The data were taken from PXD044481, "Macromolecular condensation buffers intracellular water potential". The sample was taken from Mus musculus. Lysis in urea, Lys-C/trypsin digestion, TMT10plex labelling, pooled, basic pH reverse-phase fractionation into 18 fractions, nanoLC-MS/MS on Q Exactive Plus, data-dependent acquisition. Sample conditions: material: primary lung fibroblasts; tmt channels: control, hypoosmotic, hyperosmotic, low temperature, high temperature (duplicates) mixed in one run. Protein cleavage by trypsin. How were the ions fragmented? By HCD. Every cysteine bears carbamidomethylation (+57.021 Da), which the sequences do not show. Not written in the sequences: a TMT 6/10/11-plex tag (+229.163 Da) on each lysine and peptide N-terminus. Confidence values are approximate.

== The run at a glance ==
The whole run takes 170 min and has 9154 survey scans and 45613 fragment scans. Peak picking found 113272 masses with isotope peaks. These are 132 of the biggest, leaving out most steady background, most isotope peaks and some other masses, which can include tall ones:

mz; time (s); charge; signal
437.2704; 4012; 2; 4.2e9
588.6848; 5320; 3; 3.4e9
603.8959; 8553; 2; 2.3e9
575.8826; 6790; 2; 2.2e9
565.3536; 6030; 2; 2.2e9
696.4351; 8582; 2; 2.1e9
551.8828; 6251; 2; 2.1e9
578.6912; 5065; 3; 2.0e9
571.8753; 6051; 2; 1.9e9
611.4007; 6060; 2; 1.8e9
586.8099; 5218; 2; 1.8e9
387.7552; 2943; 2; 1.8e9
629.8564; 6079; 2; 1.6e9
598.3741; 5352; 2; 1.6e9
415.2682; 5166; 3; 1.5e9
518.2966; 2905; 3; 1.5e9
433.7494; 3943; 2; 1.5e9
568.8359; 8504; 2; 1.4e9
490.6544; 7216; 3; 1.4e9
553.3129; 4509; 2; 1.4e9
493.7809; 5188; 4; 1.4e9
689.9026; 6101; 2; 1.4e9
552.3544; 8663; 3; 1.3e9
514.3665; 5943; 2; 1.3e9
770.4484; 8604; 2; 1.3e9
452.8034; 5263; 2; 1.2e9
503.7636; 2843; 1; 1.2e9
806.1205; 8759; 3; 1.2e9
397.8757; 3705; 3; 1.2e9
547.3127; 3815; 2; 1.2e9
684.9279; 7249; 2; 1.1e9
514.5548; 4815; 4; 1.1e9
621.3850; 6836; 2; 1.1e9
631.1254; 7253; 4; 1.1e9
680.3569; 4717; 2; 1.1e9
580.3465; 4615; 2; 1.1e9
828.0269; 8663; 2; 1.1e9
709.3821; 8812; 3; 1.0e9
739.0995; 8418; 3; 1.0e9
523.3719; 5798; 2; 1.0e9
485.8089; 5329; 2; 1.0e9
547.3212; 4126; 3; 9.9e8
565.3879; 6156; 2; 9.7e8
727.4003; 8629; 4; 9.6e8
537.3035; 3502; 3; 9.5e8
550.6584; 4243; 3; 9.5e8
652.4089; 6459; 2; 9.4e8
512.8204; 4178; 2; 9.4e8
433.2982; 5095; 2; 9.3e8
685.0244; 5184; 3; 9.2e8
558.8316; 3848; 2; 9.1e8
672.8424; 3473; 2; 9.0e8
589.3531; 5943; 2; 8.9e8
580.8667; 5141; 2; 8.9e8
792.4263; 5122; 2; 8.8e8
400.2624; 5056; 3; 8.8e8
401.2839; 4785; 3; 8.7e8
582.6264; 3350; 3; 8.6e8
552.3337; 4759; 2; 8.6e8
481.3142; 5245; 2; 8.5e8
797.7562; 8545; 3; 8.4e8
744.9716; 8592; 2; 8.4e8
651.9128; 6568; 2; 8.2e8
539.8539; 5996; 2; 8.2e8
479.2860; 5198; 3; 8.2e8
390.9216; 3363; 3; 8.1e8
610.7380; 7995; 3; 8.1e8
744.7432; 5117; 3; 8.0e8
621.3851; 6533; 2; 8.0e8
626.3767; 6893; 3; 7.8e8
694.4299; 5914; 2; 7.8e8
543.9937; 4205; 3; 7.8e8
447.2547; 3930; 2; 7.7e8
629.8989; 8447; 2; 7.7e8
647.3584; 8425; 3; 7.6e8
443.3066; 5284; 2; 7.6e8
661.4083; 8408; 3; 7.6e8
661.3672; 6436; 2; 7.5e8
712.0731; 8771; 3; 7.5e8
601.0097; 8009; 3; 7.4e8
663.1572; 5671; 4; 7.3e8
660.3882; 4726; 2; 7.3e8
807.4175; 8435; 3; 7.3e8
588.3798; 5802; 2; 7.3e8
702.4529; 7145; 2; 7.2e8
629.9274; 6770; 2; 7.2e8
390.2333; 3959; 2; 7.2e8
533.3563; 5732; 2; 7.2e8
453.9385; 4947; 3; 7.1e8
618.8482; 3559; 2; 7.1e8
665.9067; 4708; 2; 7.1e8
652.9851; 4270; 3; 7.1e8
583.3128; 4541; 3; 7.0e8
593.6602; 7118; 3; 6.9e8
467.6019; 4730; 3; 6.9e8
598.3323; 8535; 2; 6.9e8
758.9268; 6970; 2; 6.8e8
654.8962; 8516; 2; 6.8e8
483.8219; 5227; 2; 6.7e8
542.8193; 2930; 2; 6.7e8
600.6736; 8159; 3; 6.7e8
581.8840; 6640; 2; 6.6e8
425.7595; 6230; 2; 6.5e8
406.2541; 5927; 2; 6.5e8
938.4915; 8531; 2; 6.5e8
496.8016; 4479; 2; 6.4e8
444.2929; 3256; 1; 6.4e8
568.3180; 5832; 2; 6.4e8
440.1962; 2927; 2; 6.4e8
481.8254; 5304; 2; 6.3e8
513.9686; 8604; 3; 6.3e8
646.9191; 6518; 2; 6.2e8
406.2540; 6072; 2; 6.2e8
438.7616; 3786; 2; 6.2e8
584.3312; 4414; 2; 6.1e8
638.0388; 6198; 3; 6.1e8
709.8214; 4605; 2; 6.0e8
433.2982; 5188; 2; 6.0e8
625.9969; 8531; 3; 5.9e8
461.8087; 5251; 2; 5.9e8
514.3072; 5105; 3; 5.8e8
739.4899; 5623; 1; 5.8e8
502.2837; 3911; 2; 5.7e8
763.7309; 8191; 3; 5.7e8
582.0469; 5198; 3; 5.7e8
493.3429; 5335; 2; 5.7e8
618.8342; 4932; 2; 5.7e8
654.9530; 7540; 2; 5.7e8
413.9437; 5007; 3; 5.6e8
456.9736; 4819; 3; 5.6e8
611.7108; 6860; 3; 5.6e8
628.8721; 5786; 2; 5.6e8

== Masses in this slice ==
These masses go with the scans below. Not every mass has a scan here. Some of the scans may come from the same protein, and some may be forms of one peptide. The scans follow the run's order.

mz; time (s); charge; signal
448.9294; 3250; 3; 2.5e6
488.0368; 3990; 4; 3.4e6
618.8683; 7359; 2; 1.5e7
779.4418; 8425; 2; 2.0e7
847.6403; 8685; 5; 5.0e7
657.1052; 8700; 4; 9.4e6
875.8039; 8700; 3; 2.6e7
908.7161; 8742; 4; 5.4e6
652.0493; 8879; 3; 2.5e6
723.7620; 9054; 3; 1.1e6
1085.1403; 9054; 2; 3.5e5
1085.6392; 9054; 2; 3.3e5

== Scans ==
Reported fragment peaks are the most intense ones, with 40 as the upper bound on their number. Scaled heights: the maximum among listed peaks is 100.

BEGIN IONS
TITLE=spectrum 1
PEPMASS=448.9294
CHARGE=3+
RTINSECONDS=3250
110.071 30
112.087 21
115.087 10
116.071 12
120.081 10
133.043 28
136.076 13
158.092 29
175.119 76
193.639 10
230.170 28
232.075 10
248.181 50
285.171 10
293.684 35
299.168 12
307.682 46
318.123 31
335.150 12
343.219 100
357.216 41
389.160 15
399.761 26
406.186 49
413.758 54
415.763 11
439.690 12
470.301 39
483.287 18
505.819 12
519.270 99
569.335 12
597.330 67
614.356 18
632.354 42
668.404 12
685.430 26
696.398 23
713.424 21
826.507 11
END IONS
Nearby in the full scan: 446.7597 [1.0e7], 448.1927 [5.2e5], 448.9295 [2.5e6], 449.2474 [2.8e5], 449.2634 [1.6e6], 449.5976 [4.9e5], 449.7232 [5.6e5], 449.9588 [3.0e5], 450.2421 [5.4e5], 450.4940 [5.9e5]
Top candidate: RGGNVILACR - 99%
From: Retinol dehydrogenase 13 (Rdh13, Q8CEE7)
Annotated peaks:
m/z 112.087: immonium R-NH3
m/z 133.043: immonium C(cam)
m/z 158.092: y1-NH3
m/z 175.119: y1
m/z 193.639: b1(2+)
m/z 230.170: tag ion
m/z 232.075: internal-AC
m/z 299.168: b4-NH3(2+)
m/z 307.682: b4(2+)
m/z 318.123: y2-NH3
m/z 335.150: y2
m/z 357.216: b5(2+)
m/z 389.160: y3-NH3
m/z 406.186: y3
m/z 413.758: b6(2+)
m/z 470.301: b7(2+)
m/z 483.287: b3-NH3
m/z 505.819: b8(2+)
m/z 519.270: y4
m/z 597.330: b4-NH3
m/z 614.356: b4
m/z 632.354: y5
m/z 685.430: a5
m/z 696.398: b5-NH3
m/z 713.424: b5
m/z 826.507: b6

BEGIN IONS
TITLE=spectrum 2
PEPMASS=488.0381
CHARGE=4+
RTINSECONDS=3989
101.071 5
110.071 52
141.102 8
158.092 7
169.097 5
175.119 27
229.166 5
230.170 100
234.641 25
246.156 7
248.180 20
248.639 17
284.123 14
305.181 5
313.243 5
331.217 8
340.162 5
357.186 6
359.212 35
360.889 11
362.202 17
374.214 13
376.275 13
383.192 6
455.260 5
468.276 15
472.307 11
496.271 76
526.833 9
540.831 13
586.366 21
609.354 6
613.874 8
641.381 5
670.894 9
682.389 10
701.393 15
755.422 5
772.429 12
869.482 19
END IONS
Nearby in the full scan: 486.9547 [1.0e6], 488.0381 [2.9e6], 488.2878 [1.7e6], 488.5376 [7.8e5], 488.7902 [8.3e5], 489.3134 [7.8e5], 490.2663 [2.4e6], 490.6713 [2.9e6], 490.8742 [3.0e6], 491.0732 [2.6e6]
Top candidate: EHINKPADVIQAR - 99%
From: DnaJ homolog subfamily C member 16 (Dnajc16, Q80TN4)
Annotated peaks:
m/z 101.071: immonium Q
m/z 110.071: immonium H
m/z 141.102: internal-PA-CO
m/z 158.092: y1-NH3
m/z 169.097: internal-PA
m/z 175.119: y1
m/z 230.170: tag ion
m/z 246.156: y2
m/z 248.639: b2(2+)
m/z 284.123: internal-PAD
m/z 305.181: b3(2+)
m/z 331.217: a1
m/z 357.186: y3-NH3
m/z 359.212: b1
m/z 360.889: b5(3+)
m/z 362.202: b4(2+)
m/z 374.214: y3
m/z 383.192: internal-PADV
m/z 455.260: b8(3+)
m/z 468.276: a2
m/z 472.307: internal-NK
m/z 496.271: b2
m/z 540.831: b5(2+)
m/z 586.366: y5
m/z 609.354: b3
m/z 613.874: y9(2+)
m/z 641.381: internal-KPAD
m/z 670.894: y10(2+)
m/z 682.389: b8(2+)
m/z 701.393: y6
m/z 772.429: y7
m/z 869.482: y8

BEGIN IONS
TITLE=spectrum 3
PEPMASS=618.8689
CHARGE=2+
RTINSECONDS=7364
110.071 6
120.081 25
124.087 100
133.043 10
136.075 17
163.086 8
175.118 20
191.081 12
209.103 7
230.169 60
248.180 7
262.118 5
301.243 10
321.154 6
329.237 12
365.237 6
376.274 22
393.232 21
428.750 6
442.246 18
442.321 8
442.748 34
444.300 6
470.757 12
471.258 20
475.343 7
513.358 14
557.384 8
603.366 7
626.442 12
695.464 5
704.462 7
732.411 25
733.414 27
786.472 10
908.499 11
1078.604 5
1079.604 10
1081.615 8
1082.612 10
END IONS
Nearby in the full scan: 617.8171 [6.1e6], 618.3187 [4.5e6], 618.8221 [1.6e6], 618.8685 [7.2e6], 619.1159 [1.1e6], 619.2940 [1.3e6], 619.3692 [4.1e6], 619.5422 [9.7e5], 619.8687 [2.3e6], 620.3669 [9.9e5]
Top candidate: VIALCLYR - 99%
From: Cleavage and polyadenylation specificity factor subunit 1 (Cpsf1, Q9EPU4)
Annotated peaks:
m/z 133.043: immonium C(cam)
m/z 136.075: immonium Y
m/z 175.118: y1
m/z 230.169: tag ion
m/z 301.243: a1
m/z 321.154: y2-NH3
m/z 329.237: b1
m/z 442.321: b2
m/z 513.358: b3
m/z 626.442: b4
m/z 786.472: b5
m/z 908.499: y7

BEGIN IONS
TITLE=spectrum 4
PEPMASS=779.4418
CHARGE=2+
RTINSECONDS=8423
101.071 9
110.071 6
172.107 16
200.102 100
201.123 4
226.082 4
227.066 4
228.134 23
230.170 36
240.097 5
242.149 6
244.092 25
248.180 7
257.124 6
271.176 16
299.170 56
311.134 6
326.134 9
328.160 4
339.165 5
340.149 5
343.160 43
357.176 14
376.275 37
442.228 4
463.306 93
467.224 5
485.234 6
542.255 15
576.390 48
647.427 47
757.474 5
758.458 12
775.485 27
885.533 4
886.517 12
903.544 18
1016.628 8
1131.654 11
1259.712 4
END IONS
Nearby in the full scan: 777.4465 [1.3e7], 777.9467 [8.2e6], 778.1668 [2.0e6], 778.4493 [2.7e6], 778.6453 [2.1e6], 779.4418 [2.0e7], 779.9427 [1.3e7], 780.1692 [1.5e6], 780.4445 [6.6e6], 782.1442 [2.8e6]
Top candidate: no confident match

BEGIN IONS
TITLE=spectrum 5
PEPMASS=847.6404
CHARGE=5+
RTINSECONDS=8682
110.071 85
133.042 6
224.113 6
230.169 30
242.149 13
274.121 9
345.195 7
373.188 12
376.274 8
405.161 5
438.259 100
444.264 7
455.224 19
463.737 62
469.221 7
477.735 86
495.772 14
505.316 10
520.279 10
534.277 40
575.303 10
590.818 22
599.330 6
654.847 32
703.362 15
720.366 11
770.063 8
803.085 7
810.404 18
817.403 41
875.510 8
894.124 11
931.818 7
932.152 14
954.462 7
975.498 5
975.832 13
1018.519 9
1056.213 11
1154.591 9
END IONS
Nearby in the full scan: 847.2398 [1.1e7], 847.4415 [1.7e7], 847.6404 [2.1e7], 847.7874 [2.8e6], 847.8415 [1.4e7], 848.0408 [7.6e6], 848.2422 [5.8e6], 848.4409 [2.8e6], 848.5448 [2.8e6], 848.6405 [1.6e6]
Top candidate: DVMQNHLLQMLCLVAMEKPATTGSDDVRDEK with an M+2 precursor - 99%
From: Glucose-6-phosphate 1-dehydrogenase X (G6pdx, Q00612)
Annotated peaks:
m/z 110.071: immonium H
m/z 133.042: immonium C(cam)
m/z 230.169: tag ion
m/z 242.149: internal-LQ
m/z 274.121: internal-LC
m/z 345.195: b1
m/z 373.188: internal-LQM
m/z 376.274: y1
m/z 405.161: internal-MLC
m/z 438.259: y5(2+)
m/z 444.264: b2
m/z 469.221: b6-NH3(2+)
m/z 477.735: b6(2+)
m/z 495.772: y6(2+)
m/z 505.316: y2
m/z 534.277: b7(2+)
m/z 575.303: b3
m/z 590.818: b8(2+)
m/z 654.847: b9(2+)
m/z 703.362: b4
m/z 720.366: b10(2+)
m/z 770.063: y17(3+)
m/z 803.085: y18(3+)
m/z 810.404: y13(2+)
m/z 817.403: b5
m/z 875.510: y5
m/z 894.124: y20(3+)
m/z 931.818: y21(3+)
m/z 932.152: y21(3+)+i
m/z 954.462: b6
m/z 975.498: y22(3+)
m/z 975.832: y22(3+)+i
m/z 1154.591: y17(2+)

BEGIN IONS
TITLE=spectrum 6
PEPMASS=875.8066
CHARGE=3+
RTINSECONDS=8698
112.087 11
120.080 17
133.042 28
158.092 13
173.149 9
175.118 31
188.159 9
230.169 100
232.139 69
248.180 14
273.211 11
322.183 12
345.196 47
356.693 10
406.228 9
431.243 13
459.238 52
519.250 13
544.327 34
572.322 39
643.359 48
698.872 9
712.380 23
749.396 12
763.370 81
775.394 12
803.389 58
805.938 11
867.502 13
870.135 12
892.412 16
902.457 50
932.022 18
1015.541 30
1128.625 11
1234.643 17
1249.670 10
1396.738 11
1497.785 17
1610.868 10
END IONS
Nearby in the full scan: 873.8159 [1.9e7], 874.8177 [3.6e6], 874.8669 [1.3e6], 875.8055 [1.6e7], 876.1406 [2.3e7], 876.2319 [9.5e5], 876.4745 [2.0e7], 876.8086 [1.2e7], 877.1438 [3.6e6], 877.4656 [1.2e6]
Top candidate: DNIACVILTFKEPFGTEGR - 99%
From: Glucose-6-phosphate 1-dehydrogenase X (G6pdx, Q00612)
Annotated peaks:
m/z 112.087: immonium R-NH3
m/z 120.080: immonium F
m/z 133.042: immonium C(cam)
m/z 158.092: y1-NH3
m/z 175.118: y1
m/z 230.169: tag ion
m/z 232.139: y2
m/z 345.196: b1
m/z 431.243: a2
m/z 459.238: b2
m/z 519.250: y5
m/z 544.327: a3
m/z 572.322: b3
m/z 643.359: b4
m/z 698.872: y10(2+)
m/z 749.396: y11(2+)
m/z 763.370: y7
m/z 775.394: a5
m/z 803.389: b5
m/z 805.938: y12(2+)
m/z 867.502: b11(2+)
m/z 870.135: parent-NH3(3+)
m/z 892.412: y8
m/z 902.457: b6
m/z 932.022: b12(2+)
m/z 1015.541: b7
m/z 1128.625: b8
m/z 1249.670: y9
m/z 1396.738: y10
m/z 1497.785: y11
m/z 1610.868: y12

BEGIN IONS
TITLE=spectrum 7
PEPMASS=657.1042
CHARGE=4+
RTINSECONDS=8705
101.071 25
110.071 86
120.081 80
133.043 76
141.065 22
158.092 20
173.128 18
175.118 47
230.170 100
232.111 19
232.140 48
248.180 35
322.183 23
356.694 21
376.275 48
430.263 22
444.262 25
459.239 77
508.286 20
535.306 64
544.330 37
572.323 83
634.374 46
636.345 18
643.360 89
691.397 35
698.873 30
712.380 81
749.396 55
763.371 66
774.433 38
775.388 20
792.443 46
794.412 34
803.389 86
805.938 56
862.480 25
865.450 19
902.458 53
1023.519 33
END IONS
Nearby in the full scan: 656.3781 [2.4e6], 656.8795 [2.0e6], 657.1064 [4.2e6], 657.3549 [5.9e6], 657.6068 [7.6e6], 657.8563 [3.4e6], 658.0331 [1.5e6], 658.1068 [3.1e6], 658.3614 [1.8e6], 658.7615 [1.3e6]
Same neutral mass as scan 6, at another charge and at about the same time. The peaks in common include scan 6's b5, b6, y1, y2, y7, y10(2+), y11(2+) and y12(2+).
Top candidate: DNIACVILTFKEPFGTEGR - 99%
From: Glucose-6-phosphate 1-dehydrogenase X (G6pdx, Q00612)
Annotated peaks:
m/z 120.081: immonium F
m/z 133.043: immonium C(cam)
m/z 158.092: y1-NH3
m/z 175.118: y1
m/z 230.170: tag ion
m/z 232.140: y2
m/z 459.239: b2
m/z 544.330: a3
m/z 572.323: b3
m/z 634.374: internal-FKE
m/z 643.360: b4
m/z 698.873: y10(2+)
m/z 749.396: y11(2+)
m/z 763.371: y7
m/z 803.389: b5
m/z 805.938: y12(2+)
m/z 862.480: y13(2+)
m/z 902.458: b6

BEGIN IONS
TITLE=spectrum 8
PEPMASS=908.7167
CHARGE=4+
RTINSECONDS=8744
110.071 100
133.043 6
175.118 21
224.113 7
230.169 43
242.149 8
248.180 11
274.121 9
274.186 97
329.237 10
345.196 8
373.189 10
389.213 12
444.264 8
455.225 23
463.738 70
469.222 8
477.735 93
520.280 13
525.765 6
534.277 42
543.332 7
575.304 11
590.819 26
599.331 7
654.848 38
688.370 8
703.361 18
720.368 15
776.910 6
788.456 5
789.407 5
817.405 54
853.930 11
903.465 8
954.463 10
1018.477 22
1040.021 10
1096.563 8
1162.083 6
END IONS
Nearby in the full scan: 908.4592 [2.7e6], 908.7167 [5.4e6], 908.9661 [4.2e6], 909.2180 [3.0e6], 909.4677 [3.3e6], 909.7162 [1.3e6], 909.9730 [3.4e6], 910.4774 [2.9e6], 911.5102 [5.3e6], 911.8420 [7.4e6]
Top candidate: DVMQNHLLQMLCLVAMEKPATTGSDDVR with an M+1 precursor - 99%
From: Glucose-6-phosphate 1-dehydrogenase X (G6pdx, Q00612)
Annotated peaks:
m/z 110.071: immonium H
m/z 133.043: immonium C(cam)
m/z 175.118: y1
m/z 230.169: tag ion
m/z 242.149: internal-LQ
m/z 274.121: internal-LC
m/z 274.186: y2
m/z 345.196: b1
m/z 373.189: internal-LQM
m/z 389.213: y3
m/z 444.264: b2
m/z 469.222: b6-NH3(2+)
m/z 477.735: b6(2+)
m/z 525.765: b7-NH3(2+)
m/z 534.277: b7(2+)
m/z 575.304: b3
m/z 590.819: b8(2+)
m/z 654.848: b9(2+)
m/z 688.370: y11(2+)
m/z 703.361: b4
m/z 720.368: b10(2+)
m/z 776.910: b11(2+)
m/z 789.407: a5
m/z 817.405: b5
m/z 853.930: y14(2+)
m/z 903.465: y15(2+)
m/z 954.463: b6
m/z 1018.477: y10
m/z 1040.021: y17(2+)
m/z 1096.563: y18(2+)
m/z 1162.083: y19(2+)

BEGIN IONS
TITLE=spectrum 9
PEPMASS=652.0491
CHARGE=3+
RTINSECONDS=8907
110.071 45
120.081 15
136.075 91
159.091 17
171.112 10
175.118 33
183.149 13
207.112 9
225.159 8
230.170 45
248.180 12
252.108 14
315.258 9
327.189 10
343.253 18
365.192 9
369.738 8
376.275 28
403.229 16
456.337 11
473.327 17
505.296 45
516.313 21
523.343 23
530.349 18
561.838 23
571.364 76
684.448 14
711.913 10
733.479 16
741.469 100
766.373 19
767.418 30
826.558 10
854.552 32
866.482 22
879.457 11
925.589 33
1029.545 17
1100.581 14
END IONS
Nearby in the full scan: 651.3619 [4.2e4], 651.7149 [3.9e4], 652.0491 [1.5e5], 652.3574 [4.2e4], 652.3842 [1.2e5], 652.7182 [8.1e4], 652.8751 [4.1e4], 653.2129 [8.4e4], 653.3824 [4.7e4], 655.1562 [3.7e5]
Top candidate: ILDIGLAYVNHLVER - 99%
From: Vacuolar protein sorting-associated protein 41 homolog (Vps41, Q5KU39)
Annotated peaks:
m/z 110.071: immonium H
m/z 136.075: immonium Y
m/z 171.112: internal-IG
m/z 175.118: y1
m/z 230.170: tag ion
m/z 252.108: internal-NH
m/z 315.258: a1
m/z 327.189: y5(2+)
m/z 343.253: b1
m/z 365.192: internal-NHL
m/z 403.229: y3
m/z 456.337: b2
m/z 516.313: y4
m/z 571.364: b3
m/z 684.448: b4
m/z 741.469: b5
m/z 767.418: y6
m/z 826.558: a6
m/z 854.552: b6
m/z 866.482: y7
m/z 925.589: b7
m/z 1029.545: y8
m/z 1100.581: y9

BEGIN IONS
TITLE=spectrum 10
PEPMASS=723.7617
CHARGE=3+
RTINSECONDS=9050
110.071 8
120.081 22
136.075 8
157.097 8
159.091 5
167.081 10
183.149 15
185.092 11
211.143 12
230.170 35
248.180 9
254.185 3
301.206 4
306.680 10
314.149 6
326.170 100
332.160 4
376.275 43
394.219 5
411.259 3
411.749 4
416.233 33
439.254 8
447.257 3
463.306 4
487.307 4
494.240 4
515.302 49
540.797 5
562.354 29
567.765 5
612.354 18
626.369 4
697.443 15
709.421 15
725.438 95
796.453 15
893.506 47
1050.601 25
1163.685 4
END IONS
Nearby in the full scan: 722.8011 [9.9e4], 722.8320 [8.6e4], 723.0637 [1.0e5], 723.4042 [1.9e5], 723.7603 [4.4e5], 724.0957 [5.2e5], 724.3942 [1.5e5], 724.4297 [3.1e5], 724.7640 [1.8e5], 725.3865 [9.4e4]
Top candidate: ADVPLPLDLLPSFWK - 99%
From: HECT domain E3 ubiquitin protein ligase 4 (Hectd4, E9Q2E4)
Annotated peaks:
m/z 120.081: immonium F
m/z 157.097: internal-PS-CO
m/z 159.091: immonium W
m/z 167.081: internal-PS-H2O
m/z 183.149: internal-PL-CO
m/z 185.092: internal-PS
m/z 211.143: internal-PL
m/z 230.170: tag ion
m/z 301.206: b1
m/z 314.149: internal-PSF-H2O
m/z 326.170: internal-PLD
m/z 332.160: internal-PSF
m/z 376.275: y1
m/z 411.259: internal-LLPS
m/z 416.233: b2
m/z 439.254: internal-LPLD
m/z 447.257: y5(2+)
m/z 487.307: a3
m/z 515.302: b3
m/z 562.354: y2
m/z 612.354: b4
m/z 697.443: a5
m/z 709.421: y3
m/z 725.438: b5
m/z 796.453: y4
m/z 893.506: y5
m/z 1050.601: b8
m/z 1163.685: b9

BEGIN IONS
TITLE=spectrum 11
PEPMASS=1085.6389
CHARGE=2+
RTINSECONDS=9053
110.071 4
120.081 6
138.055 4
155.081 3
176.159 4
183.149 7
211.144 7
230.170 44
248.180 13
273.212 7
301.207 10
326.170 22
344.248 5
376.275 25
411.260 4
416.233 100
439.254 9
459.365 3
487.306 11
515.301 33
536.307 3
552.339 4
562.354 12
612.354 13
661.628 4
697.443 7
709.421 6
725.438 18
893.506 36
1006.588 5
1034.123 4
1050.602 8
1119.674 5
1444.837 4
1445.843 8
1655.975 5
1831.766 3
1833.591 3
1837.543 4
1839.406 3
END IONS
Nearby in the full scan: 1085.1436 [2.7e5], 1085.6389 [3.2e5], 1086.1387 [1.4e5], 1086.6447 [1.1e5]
Top candidate: ADVPLPLDLLPSFWK with an M+1 precursor - 99%
From: HECT domain E3 ubiquitin protein ligase 4 (Hectd4, E9Q2E4)
Annotated peaks:
m/z 120.081: immonium F
m/z 183.149: internal-PL-CO
m/z 211.144: internal-PL
m/z 230.170: tag ion
m/z 273.212: a1
m/z 301.207: b1
m/z 326.170: internal-PLD
m/z 376.275: y1
m/z 411.260: internal-LLPS
m/z 416.233: b2
m/z 439.254: internal-LPLD
m/z 487.306: a3
m/z 515.301: b3
m/z 536.307: internal-PLPLD
m/z 552.339: internal-PLDLL
m/z 562.354: y2
m/z 612.354: b4
m/z 697.443: a5
m/z 709.421: y3
m/z 725.438: b5
m/z 893.506: y5
m/z 1006.588: y6
m/z 1050.602: b8
m/z 1119.674: y7
m/z 1444.837: y10
m/z 1445.843: y10+i

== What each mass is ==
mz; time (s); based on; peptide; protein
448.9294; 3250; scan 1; RGGNVILACR; Rdh13
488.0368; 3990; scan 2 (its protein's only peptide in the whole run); EHINKPADVIQAR; Dnajc16 (rests on one peptide)
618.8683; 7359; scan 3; VIALCLYR; Cpsf1
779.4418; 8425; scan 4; unknown; -
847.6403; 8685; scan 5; DVMQNHLLQMLCLVAMEKPATTGSDDVRDEK with an M+2 precursor; G6pdx
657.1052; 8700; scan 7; DNIACVILTFKEPFGTEGR; G6pdx
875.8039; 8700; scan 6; DNIACVILTFKEPFGTEGR; G6pdx
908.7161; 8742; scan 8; DVMQNHLLQMLCLVAMEKPATTGSDDVR with an M+1 precursor; G6pdx
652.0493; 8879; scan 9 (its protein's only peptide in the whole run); ILDIGLAYVNHLVER; Vps41 (rests on one peptide)
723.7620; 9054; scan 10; ADVPLPLDLLPSFWK; Hectd4
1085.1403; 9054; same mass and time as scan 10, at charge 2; ADVPLPLDLLPSFWK; Hectd4
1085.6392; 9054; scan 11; ADVPLPLDLLPSFWK with an M+1 precursor; Hectd4

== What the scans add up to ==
- Scans 5, 6, 7 and 8: 3 peptides of Glucose-6-phosphate 1-dehydrogenase X (G6pdx, Q00612). These scans cover residues 228-246 and 258-288 of its 515 residues.